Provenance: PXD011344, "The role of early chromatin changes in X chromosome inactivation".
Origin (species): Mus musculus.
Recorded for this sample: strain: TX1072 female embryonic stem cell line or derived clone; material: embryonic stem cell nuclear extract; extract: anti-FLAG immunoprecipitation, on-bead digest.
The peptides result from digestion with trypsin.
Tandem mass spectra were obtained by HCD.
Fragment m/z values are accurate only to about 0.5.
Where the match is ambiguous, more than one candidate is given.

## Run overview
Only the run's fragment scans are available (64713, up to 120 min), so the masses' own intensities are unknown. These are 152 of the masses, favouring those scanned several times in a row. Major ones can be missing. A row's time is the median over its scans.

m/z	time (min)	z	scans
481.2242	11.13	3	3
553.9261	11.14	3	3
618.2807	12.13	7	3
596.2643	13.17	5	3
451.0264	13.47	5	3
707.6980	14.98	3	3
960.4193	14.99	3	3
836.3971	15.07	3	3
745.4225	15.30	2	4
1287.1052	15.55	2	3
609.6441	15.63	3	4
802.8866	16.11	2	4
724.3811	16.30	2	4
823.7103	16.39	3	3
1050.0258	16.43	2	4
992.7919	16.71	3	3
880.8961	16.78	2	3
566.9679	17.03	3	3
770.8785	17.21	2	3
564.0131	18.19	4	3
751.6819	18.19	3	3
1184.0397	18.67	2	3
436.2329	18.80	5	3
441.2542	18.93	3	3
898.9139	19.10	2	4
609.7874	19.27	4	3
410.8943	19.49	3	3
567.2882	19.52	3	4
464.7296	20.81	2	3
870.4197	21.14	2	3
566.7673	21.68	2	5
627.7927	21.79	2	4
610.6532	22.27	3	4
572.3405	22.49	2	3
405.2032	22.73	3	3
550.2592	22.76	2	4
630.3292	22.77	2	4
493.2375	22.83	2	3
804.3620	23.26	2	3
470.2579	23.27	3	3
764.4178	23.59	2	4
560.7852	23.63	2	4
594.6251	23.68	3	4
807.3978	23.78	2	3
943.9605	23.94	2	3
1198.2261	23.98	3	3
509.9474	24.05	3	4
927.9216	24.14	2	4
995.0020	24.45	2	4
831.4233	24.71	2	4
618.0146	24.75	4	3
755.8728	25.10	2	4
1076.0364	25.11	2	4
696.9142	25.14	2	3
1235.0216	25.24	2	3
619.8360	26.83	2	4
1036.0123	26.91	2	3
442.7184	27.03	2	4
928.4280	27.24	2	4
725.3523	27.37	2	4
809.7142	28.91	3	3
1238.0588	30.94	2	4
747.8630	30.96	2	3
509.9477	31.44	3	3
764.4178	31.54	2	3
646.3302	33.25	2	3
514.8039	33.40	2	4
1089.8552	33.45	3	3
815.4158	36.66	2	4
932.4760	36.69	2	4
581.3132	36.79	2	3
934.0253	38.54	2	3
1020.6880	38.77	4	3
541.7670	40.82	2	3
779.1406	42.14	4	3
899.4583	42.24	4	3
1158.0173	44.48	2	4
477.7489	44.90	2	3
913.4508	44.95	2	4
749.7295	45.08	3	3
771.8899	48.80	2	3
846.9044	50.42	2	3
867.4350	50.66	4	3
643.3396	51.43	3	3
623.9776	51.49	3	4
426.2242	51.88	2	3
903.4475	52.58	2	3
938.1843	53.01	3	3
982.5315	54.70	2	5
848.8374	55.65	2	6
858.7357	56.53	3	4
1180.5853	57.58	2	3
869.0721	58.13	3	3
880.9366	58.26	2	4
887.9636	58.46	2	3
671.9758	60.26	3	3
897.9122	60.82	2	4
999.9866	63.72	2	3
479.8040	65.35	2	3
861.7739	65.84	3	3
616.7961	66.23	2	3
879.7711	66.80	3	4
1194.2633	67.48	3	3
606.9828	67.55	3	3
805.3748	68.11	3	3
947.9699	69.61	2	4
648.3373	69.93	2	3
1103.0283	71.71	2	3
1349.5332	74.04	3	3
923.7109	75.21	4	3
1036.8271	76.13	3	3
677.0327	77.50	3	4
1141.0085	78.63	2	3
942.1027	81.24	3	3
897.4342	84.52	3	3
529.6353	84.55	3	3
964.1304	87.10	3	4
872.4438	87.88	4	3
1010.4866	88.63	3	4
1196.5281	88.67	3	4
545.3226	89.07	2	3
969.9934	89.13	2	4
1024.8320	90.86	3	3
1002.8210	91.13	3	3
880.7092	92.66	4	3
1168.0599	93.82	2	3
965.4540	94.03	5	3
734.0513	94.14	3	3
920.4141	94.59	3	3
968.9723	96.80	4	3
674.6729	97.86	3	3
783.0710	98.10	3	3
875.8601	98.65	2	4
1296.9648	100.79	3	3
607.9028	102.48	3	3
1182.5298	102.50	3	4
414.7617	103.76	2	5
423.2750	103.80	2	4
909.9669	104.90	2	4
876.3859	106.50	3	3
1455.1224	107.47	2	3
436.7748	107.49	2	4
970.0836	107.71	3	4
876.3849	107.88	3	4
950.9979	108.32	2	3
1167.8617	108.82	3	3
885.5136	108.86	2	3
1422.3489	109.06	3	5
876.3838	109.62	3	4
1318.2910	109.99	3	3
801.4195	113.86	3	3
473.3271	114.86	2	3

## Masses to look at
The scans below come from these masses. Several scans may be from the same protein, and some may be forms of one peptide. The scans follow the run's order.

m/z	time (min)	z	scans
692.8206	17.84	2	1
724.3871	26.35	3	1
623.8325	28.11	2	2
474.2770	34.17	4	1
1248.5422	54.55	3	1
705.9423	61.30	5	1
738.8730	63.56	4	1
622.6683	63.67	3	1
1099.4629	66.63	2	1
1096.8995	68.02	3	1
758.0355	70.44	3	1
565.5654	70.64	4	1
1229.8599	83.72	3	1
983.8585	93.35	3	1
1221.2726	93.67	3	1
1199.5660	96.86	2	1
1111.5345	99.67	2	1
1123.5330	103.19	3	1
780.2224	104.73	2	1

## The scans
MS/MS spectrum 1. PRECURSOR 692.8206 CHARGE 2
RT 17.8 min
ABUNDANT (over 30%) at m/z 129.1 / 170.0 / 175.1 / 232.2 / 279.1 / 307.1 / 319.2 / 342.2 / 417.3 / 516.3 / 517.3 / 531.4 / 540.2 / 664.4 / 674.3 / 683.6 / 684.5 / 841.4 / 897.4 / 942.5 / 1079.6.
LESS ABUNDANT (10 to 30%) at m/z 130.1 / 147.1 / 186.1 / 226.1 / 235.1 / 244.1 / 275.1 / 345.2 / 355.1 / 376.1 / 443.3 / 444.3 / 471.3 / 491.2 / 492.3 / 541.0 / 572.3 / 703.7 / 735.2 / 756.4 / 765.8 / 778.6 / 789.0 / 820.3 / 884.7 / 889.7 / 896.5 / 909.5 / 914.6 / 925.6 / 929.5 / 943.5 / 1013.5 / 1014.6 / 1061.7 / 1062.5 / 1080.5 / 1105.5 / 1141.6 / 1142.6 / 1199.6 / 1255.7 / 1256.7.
Top candidate: KGRTM(+15.99)TETCGER
Reliability: 0.50
From: Uncharacterized protein (Nt5dc3, Q8BUP4), if the peptide is right
What each peak is: 942.5 is y8 | 683.6 is precursor-H2O(2+) | 175.1 is y1 | 342.2 is b3 | 443.3 is b4 | 186.1 is b2 | 572.3 is b5-H2O | 820.3 is b7 | 1199.6 is y10 | 943.5 is y8 13C

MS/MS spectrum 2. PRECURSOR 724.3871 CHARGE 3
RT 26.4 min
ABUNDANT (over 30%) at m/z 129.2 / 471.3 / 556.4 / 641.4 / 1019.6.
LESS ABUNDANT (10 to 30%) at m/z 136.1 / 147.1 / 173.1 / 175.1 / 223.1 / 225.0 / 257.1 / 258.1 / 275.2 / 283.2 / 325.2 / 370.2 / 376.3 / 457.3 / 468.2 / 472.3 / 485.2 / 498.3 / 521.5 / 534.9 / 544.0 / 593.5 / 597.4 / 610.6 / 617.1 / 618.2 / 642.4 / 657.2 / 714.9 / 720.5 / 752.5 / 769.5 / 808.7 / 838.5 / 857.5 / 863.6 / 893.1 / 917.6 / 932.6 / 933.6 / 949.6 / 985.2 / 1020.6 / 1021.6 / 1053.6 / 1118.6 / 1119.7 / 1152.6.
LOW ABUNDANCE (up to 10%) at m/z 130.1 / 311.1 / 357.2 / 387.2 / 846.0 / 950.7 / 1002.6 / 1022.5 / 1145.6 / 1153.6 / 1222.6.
Top candidate: VKEAQPGQSQVSYQGLPVQK
Reliability: 0.99
From: Latent-transforming growth factor beta-binding protein 1 (Ltbp1, Q8CG19)
What each peak is: 471.3 is y4 | 641.4 is y6 | 1019.6 is y9 | 556.4 is b5 | 129.2 is y1-H2O | 769.5 is y7 | 808.7 is y15(2+) | 1020.6 is y9 13C | 932.6 is y8 | 472.3 is y4 13C | 1053.6 is b10 | 752.5 is y7-NH3 | 1118.6 is y10 | 642.4 is y6 13C | 275.2 is y2 | 933.6 is y8 13C | 1119.7 is y10 13C | 136.1 is Imm-Y | 147.1 is y1 | 838.5 is b8 | 1152.6 is b11 | 1153.6 is b11 13C | 1002.6 is y9-NH3 | 357.2 is b3

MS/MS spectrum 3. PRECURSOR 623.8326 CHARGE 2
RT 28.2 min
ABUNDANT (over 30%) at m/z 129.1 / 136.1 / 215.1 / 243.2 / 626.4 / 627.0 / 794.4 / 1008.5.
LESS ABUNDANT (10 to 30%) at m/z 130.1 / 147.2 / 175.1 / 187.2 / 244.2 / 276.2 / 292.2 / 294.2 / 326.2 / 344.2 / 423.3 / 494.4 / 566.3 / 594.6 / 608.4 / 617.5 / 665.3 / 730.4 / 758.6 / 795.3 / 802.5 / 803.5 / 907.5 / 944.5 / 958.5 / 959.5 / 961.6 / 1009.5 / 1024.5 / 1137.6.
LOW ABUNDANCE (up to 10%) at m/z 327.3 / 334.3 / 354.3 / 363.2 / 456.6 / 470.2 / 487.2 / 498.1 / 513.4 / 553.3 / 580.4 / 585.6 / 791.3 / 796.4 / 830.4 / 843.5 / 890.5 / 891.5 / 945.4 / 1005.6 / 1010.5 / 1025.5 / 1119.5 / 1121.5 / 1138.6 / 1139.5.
Top candidate: unknown

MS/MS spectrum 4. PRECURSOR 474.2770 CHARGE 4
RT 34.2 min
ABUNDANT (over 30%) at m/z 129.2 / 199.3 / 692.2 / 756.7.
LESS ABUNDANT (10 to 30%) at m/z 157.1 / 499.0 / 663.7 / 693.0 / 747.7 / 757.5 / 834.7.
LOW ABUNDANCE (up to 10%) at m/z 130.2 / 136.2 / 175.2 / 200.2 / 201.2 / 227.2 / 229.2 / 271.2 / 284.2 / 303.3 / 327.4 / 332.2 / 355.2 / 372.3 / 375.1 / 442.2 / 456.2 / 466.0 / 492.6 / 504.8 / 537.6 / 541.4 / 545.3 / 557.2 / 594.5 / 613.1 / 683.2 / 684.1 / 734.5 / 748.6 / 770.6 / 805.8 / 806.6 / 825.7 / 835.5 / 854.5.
Top candidate: LLGVEGTTLREALTHRK
Reliability: 0.99
From: Unconventional myosin-Ic (Myo1c, Q9WTI7)
What each peak is: 756.7 is y13(2+) | 692.2 is y12(2+) | 129.2 is y1-H2O | 199.3 is a2 | 747.7 is y13-H2O(2+) | 834.7 is y15(2+) | 663.7 is y11(2+) | 613.1 is y10(2+) | 504.8 is y13(3+) | 683.2 is y12-H2O(2+) or y12-NH3(2+) | 227.2 is b2 | 541.4 is y4 | 284.2 is b3 | 271.2 is y4(2+) | 303.3 is y2 | 854.5 is y7

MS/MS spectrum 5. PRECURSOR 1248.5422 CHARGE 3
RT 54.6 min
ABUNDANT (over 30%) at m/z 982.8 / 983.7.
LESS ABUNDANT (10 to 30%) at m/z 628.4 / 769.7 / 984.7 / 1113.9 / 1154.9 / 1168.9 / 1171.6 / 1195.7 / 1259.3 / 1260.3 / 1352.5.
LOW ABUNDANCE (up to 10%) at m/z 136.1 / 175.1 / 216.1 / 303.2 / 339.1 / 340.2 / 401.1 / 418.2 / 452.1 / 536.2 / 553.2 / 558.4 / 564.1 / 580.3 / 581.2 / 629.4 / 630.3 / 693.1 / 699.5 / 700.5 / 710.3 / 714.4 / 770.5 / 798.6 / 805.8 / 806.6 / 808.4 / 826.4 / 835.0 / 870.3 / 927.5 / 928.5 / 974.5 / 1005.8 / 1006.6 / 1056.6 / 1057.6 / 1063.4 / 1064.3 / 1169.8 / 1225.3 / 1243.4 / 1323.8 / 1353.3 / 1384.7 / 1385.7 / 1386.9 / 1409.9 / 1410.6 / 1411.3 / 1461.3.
Top candidate: TNSDYEDTDGEGAYTDREGGPQDVDEEVAPTALAR
Reliability: 0.99
From: Tight junction protein ZO-3 (Tjp3, Q9QXY1)
What each peak is: 982.8 is b27(3+) | 1259.3 is y24(2+) | 628.4 is y6 | 1171.6 is y11 | 1352.5 is y26(2+) | 1113.9 is y21(2+) | 699.5 is y7 | 418.2 is b4 | 798.6 is y8 | 216.1 is b2 | 629.4 is y6 13C | 700.5 is y7 13C | 1056.6 is y10 | 1057.6 is y10 13C | 1385.7 is y13 | 1386.9 is y13 13C | 401.1 is b4-NH3 | 581.2 is b5 | 1409.9 is y27(2+) | 136.1 is Imm-Y | 1323.8 is y25(2+) | 175.1 is y1 | 710.3 is b6 | 303.2 is b3

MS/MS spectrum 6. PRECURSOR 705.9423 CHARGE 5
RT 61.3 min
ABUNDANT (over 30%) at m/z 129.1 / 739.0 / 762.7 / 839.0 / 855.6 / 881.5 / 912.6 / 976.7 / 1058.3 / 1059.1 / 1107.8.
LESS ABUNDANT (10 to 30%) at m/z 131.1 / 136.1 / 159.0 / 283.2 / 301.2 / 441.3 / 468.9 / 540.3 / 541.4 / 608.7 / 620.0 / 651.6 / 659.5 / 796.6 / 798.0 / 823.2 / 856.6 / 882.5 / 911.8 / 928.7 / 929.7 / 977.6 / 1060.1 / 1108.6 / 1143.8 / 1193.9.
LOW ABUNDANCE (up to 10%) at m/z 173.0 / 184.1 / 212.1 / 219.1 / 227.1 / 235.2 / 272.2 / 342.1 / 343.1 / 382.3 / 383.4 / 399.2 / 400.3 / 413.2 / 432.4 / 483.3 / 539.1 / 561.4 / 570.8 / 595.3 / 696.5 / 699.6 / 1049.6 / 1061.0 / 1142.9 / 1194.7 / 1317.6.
Top candidate: SAKPVGPEDMGATAVYELDTEKDRDAQSIFER
Reliability: 0.99
From: Ring finger protein 113A1 (Rnf113a1, Q8R3P8)
What each peak is: 1058.3 is y17(2+) | 976.7 is y16(2+) | 739.0 is y18(3+) | 1107.8 is y18(2+) | 839.0 is y22(3+) | 881.5 is b9 | 855.6 is y14(2+) | 762.7 is y19(3+) | 798.0 is y13(2+) | 540.3 is b6 | 136.1 is Imm-Y | 882.5 is b9 13C | 441.3 is b9(2+) | 159.0 is b2 | 131.1 is a2 | 541.4 is b6 13C | 651.6 is y16(3+) or y5 | 1193.9 is y20(2+) | 561.4 is y9(2+) | 1142.9 is y19(2+) | 570.8 is b12(2+) | 483.3 is b5

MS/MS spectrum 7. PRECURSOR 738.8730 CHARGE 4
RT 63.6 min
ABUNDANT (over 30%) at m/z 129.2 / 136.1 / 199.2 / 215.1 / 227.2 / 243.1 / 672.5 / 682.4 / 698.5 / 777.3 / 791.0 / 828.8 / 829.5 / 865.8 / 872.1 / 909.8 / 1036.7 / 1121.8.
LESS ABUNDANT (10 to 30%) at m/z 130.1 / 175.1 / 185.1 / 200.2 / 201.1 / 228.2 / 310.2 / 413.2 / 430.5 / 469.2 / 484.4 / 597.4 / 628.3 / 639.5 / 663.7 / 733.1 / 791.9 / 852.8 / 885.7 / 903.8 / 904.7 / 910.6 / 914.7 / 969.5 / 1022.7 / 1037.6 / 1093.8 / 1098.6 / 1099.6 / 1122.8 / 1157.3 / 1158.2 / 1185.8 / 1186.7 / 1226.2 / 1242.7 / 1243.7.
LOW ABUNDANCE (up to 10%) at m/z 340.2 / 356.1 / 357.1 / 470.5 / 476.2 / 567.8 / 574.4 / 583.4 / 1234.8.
Top candidate: LLLENGAGINTH(+15.99)SNEFKESALTLACYK
Reliability: 0.65
From: Ankyrin repeat domain-containing protein 17 (Ankrd17, Q99NH0), if the peptide is right
What each peak is: 199.2 is a2 | 909.8 is y25(3+) | 227.2 is b2 | 872.1 is y24(3+) | 1121.8 is y20(2+) | 828.8 is y23(3+) | 129.2 is y1-H2O | 1036.7 is y18(2+) | 136.1 is Imm-Y | 698.5 is y6 | 852.8 is y15(2+) | 969.5 is y9 | 1242.7 is y23(2+) | 1098.6 is y10 | 1185.8 is y22(2+) | 1157.3 is y21(2+) | 413.2 is y3 | 484.4 is y4 | 310.2 is y2 | 469.2 is b4 | 597.4 is y5 | 1226.2 is b23-H2O(2+) | 340.2 is b3 | 583.4 is b5

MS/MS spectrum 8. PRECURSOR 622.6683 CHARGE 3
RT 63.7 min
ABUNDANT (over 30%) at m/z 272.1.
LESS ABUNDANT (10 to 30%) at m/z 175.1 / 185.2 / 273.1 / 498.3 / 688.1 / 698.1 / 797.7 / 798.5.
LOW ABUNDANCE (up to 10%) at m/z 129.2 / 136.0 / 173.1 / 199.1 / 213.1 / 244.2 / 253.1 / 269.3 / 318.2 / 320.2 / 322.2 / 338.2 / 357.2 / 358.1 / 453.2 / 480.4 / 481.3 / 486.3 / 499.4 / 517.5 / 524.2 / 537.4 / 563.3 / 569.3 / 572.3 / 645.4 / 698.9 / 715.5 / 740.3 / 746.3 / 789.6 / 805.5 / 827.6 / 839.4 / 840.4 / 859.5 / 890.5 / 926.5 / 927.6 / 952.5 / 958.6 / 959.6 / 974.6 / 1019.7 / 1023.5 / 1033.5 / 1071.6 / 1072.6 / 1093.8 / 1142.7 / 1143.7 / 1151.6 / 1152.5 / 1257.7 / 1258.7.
Top candidate: SLHDALCVLAQTVKDPR
Reliability: 0.99
From: T-complex protein 1 subunit beta (Cct2, P80314)
What each peak is: 272.1 is y2 | 498.3 is y4-NH3 | 797.7 is b15(2+) | 185.2 is y3-H2O(2+) | 175.1 is y1 | 839.4 is b8 | 173.1 is a2 | 338.2 is b3 | 952.5 is b9 | 499.4 is y4-NH3 13C | 740.3 is b7 | 524.2 is b5 | 453.2 is b4 | 840.4 is b8 13C | 715.5 is y6 | 320.2 is b3-H2O | 1023.5 is b10 | 1151.6 is b11

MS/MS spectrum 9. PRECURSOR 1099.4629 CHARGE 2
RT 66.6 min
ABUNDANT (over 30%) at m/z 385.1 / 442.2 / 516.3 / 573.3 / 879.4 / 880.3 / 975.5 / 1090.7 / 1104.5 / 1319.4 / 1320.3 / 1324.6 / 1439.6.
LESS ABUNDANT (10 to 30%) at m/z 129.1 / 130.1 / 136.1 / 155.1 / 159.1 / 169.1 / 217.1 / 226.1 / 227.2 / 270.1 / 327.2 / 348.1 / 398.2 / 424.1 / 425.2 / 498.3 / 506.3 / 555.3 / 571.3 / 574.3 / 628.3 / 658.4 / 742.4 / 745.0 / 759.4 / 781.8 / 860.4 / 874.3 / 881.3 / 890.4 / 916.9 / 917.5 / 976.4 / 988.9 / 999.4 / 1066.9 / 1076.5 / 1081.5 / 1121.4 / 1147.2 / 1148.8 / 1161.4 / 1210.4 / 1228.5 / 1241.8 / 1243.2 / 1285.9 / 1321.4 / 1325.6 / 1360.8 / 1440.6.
Top candidate: ARDVESSDDEGYDWGPATDL
Reliability: 0.99
From: Tight junction protein ZO-3 (Tjp3, Q9QXY1)
What each peak is: 516.3 is y5 | 573.3 is y6 | 442.2 is b4 | 1324.6 is b12 | 1439.6 is b13 | 1090.7 is precursor-H2O(2+) | 975.5 is b9 | 1104.5 is b10 | 571.3 is b5 | 759.4 is y7 | 574.3 is y6 13C | 159.1 is Imm-W | 498.3 is y5-H2O | 890.4 is b16(2+) | 860.4 is b8 | 1161.4 is b11 | 348.1 is y3 | 976.4 is b9 13C | 658.4 is b6 | 555.3 is y6-H2O | 1325.6 is b12 13C | 136.1 is Imm-Y | 1076.5 is y10-H2O | 1440.6 is b13 13C

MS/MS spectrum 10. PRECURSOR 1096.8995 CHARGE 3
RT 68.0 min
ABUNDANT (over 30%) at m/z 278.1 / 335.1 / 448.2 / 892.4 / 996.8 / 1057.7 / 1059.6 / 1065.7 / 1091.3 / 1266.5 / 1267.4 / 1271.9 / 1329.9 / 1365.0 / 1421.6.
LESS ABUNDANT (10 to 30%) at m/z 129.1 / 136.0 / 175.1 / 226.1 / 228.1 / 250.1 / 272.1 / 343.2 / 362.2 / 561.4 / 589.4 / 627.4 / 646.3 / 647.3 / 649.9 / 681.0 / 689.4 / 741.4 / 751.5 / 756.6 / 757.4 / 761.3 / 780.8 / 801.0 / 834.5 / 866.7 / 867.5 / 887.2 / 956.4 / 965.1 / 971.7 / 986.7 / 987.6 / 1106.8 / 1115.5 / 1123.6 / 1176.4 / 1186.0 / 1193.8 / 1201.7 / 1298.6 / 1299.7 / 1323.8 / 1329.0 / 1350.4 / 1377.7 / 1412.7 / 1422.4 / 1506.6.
Top candidate: NYGILADATEQVGQHKDAYQVILDGVKGGTK
Reliability: 0.90
From: Apoptosis inhibitor 5 (Api5, O35841)
What each peak is: 1091.3 is precursor-H2O(3+) | 335.1 is b3 | 1421.6 is y27(2+) | 1365.0 is y26(2+) | 1271.9 is y24(2+) | 278.1 is b2 | 448.2 is b4 | 956.4 is b18(2+) | 1329.0 is y25(2+) | 646.3 is y7 | 1176.4 is b11 | 689.4 is y13(2+) | 1186.0 is y22(2+) | 250.1 is a2 | 129.1 is y1-H2O | 362.2 is y4 | 1377.7 is y13 | 136.0 is Imm-Y | 761.3 is y8 | 1506.6 is y29(2+) | 589.4 is y6 | 561.4 is b5

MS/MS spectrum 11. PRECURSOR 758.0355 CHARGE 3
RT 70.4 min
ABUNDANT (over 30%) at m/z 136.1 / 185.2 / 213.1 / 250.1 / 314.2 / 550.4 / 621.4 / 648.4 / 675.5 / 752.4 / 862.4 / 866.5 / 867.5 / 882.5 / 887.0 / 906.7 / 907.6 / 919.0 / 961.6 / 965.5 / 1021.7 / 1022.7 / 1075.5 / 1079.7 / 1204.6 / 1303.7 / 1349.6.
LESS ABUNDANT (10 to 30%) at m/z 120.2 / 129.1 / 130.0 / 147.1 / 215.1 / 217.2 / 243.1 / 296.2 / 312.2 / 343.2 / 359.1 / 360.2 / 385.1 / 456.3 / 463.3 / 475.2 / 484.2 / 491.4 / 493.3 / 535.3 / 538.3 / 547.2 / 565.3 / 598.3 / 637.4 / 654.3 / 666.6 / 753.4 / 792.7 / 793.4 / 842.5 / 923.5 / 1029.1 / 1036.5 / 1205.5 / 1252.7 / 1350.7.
Top candidate: NYGGVYVGLPSEAVNMASSQTK
Reliability: 0.99
From: Overexpressed in colon carcinoma 1 protein homolog (P0C913)
What each peak is: 866.5 is y8 | 675.5 is y13(2+) | 621.4 is y6 | 1349.6 is y13 | 550.4 is y5 | 752.4 is y7 | 136.1 is Imm-Y | 250.1 is a2 | 1079.7 is y21(2+) | 965.5 is y9 | 867.5 is y8 13C | 923.5 is b9 | 654.3 is b6 | 129.1 is y1-H2O | 1036.5 is y10 | 463.3 is y4 | 793.4 is b8-NH3 | 1252.7 is y12 | 1350.7 is y13 13C | 491.4 is b5 | 147.1 is y1 | 359.1 is y3-NH3

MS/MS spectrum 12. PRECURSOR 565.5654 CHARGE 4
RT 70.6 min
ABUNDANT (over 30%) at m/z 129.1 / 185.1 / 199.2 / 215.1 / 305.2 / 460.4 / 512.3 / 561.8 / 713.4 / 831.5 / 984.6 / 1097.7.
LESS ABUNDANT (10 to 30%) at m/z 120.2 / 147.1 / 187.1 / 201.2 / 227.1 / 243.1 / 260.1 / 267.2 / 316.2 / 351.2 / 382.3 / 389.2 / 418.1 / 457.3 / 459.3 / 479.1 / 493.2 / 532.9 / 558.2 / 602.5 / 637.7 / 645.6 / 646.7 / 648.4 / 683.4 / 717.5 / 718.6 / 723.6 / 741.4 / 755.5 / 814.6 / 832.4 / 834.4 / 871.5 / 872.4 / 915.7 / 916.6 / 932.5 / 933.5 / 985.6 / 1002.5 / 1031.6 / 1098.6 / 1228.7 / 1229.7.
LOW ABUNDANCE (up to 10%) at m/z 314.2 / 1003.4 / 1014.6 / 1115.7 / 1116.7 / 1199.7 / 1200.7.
Top candidate: ILLSSGRDAALMVTNDGATILK
Reliability: 0.99
From: T-complex protein 1 subunit beta (Cct2, P80314)
What each peak is: 199.2 is a2 | 129.1 is y1-H2O | 831.5 is y8 | 984.6 is b10 | 1097.7 is b11 | 227.1 is b2 | 717.5 is y7 | 932.5 is y9 | 147.1 is y1 | 457.3 is y4-NH3 or b9(2+) | 602.5 is y6 | 260.1 is y2 | 832.4 is y8 13C | 1098.6 is b11 13C | 1228.7 is b12 | 933.5 is y9 13C | 1229.7 is b12 13C | 1031.6 is y10 | 1014.6 is y10-NH3

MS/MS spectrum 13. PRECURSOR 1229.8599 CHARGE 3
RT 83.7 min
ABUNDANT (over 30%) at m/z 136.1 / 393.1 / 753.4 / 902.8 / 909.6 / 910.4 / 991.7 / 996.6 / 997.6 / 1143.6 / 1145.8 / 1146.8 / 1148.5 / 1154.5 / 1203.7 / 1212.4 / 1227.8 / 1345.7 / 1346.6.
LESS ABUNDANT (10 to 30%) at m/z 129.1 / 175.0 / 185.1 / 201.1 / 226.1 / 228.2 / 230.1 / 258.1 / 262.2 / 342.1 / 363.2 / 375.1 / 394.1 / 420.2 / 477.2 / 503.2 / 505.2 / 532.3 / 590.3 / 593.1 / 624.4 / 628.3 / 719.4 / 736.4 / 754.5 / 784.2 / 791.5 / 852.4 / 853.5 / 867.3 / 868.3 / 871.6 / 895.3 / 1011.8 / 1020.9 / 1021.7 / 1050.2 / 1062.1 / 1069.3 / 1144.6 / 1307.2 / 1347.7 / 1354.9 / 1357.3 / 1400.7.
Top candidate: no confident match

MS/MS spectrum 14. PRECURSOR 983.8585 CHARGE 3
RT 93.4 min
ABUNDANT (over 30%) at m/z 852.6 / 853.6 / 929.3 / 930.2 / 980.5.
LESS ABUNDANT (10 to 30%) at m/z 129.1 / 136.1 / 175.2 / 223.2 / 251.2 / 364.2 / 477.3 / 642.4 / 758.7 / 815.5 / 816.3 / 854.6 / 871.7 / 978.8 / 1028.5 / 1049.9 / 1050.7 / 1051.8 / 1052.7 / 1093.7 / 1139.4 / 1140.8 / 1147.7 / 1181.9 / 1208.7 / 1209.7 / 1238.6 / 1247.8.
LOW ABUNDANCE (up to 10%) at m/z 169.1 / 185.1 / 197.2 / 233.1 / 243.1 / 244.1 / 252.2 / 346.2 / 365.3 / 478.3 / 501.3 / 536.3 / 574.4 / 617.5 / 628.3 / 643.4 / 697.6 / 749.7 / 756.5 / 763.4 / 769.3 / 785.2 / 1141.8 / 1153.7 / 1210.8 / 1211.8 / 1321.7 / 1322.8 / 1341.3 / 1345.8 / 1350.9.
Top candidate: not identified

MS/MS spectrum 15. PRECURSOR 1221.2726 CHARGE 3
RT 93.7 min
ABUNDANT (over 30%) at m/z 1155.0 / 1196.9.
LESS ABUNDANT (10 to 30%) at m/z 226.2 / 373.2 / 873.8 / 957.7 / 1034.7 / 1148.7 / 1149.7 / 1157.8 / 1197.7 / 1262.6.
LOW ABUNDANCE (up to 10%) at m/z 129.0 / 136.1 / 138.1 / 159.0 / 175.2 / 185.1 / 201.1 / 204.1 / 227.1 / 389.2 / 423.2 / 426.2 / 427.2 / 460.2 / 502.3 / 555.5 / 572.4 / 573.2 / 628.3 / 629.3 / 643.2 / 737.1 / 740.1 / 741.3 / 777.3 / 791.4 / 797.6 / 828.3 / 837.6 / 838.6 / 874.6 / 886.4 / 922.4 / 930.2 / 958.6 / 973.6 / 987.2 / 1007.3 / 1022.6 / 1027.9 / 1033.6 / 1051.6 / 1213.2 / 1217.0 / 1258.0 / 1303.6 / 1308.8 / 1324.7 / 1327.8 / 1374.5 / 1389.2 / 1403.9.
Top candidate: LSPQFPSEEDSFHKFVAPEEVLPFTEGDILEK
Reliability: 0.90
From: Translation initiation factor eIF2B subunit beta (Eif2b2, Q99LD9)
What each peak is: 1155.0 is y30(3+) | 1148.7 is y10 | 1034.7 is y9-NH3 | 1051.6 is y9 | 1033.6 is y9-H2O | 1258.0 is b22(2+) or y22-H2O(2+) | 573.2 is b5 | 426.2 is b4 | 1022.6 is b18(2+) | 502.3 is y4 | 129.0 is y1-H2O | 201.1 is b2 | 389.2 is y3

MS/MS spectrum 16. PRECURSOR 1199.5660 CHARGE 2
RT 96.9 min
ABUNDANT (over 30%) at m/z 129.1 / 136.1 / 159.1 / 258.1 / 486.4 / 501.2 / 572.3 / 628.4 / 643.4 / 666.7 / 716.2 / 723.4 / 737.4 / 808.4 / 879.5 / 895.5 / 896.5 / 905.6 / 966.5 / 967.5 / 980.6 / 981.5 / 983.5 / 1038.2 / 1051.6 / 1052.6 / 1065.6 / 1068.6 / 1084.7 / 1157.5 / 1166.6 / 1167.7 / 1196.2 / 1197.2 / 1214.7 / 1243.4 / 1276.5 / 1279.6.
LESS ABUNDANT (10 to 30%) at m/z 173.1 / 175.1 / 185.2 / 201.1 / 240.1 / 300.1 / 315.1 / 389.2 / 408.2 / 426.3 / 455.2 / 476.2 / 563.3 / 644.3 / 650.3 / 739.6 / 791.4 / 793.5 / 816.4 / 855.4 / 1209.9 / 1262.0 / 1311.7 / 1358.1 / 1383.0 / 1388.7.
Top candidate: not identified

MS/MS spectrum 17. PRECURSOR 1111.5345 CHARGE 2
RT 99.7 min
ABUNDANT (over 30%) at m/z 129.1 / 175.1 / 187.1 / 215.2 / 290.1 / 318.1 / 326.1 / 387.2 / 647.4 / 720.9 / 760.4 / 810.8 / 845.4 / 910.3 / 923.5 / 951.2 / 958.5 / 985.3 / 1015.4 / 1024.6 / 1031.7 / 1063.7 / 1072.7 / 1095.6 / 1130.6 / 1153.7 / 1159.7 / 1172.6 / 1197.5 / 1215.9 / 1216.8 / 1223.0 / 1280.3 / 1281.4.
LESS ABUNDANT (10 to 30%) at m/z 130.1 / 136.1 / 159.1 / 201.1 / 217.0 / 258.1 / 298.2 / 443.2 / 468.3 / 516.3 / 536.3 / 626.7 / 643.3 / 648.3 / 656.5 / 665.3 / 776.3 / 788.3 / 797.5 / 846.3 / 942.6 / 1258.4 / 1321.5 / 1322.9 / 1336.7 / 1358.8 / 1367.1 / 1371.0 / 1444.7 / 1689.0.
Top candidate: MWSEPFYQETYLPYVIR
Reliability: 0.99
From: DNA-dependent protein kinase catalytic subunit (Prkdc, P97313)
What each peak is: 647.4 is y5 | 1153.7 is y9 | 760.4 is y6 | 1024.6 is y8 | 290.1 is a2 | 175.1 is y1 | 387.2 is y3 | 318.1 is b2 | 923.5 is y7 | 159.1 is Imm-W | 136.1 is Imm-Y | 648.3 is y5 13C | 516.3 is b4-H2O | 1444.7 is y11 | 1689.0 is y13

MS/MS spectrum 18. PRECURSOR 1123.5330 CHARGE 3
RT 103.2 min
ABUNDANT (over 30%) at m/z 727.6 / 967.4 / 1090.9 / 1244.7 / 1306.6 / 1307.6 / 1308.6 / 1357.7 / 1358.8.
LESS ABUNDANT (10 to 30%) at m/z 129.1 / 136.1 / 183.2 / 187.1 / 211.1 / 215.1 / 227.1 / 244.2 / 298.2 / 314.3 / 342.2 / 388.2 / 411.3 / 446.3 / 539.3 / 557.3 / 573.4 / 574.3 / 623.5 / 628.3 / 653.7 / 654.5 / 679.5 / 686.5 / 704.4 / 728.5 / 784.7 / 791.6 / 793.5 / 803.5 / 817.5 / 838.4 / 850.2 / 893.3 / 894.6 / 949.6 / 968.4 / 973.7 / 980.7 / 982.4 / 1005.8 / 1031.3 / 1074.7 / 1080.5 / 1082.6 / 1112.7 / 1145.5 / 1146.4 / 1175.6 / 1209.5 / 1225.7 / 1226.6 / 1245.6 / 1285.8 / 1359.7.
Top candidate: SDLRPGSTMEAVLPIMSQFPEIETCVECSAK
Reliability: 0.90
From: Mitochondrial Rho GTPase 2 (Rhot2, Q8JZN7)
What each peak is: 1306.6 is b24-H2O(2+) | 1357.7 is b13 | 1358.8 is b13 13C | 1244.7 is b12 | 1245.6 is b12 13C | 679.5 is b13(2+) | 573.4 is b11(2+) | 1031.3 is b19(2+) | 1082.6 is y10 | 1074.7 is b10 | 1145.5 is b11 | 1112.7 is y20(2+) | 850.2 is b16(2+) | 129.1 is y1-H2O | 298.2 is b3-H2O | 784.7 is b15(2+)

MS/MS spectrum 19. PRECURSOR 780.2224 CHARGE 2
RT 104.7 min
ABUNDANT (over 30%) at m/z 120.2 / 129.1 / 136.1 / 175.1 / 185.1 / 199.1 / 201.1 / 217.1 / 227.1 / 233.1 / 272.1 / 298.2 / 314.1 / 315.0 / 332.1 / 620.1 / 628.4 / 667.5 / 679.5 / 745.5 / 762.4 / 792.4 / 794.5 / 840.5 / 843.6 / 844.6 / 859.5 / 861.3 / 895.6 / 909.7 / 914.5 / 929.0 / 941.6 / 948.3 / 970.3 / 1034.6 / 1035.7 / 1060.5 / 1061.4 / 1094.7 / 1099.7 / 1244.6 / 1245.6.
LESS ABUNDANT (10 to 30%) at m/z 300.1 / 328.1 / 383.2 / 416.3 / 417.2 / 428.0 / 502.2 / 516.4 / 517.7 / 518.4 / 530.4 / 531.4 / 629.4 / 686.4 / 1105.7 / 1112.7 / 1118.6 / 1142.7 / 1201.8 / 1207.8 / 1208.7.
Top candidate: none found

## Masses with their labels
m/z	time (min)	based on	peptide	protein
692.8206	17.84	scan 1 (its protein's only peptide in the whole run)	KGRTM(+15.99)TETCGER (only a guess)	Nt5dc3, if the peptide is right (rests on one peptide)
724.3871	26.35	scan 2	VKEAQPGQSQVSYQGLPVQK	Ltbp1
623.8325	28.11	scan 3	no label	-
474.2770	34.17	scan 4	LLGVEGTTLREALTHRK	Myo1c
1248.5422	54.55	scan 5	TNSDYEDTDGEGAYTDREGGPQDVDEEVAPTALAR	Tjp3
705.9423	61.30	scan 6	SAKPVGPEDMGATAVYELDTEKDRDAQSIFER	Rnf113a1
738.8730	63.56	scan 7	LLLENGAGINTH(+15.99)SNEFKESALTLACYK (uncertain)	Ankrd17, if the peptide is right
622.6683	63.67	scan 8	SLHDALCVLAQTVKDPR	Cct2
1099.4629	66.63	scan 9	ARDVESSDDEGYDWGPATDL	Tjp3
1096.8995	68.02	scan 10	NYGILADATEQVGQHKDAYQVILDGVKGGTK	Api5
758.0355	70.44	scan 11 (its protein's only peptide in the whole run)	NYGGVYVGLPSEAVNMASSQTK	Overexpressed in colon carcinoma 1 protein homolog (P0C913) (rests on one peptide)
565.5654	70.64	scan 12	ILLSSGRDAALMVTNDGATILK	Cct2
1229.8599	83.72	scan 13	no label	-
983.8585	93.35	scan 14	no label	-
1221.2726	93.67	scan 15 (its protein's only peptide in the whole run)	LSPQFPSEEDSFHKFVAPEEVLPFTEGDILEK	Eif2b2 (rests on one peptide)
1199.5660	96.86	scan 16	no label	-
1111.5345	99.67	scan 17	MWSEPFYQETYLPYVIR	Prkdc
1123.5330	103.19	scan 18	SDLRPGSTMEAVLPIMSQFPEIETCVECSAK	Rhot2
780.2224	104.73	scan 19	no label	-

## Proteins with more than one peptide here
- Scans 5 and 9: 2 peptides of Tight junction protein ZO-3 (Tjp3, Q9QXY1). These scans cover residues 795-829 and 886-905 of its 905 residues.
- Scans 8 and 12: 2 peptides of T-complex protein 1 subunit beta (Cct2, P80314). These scans cover residues 51-72 and 389-405 of its 535 residues.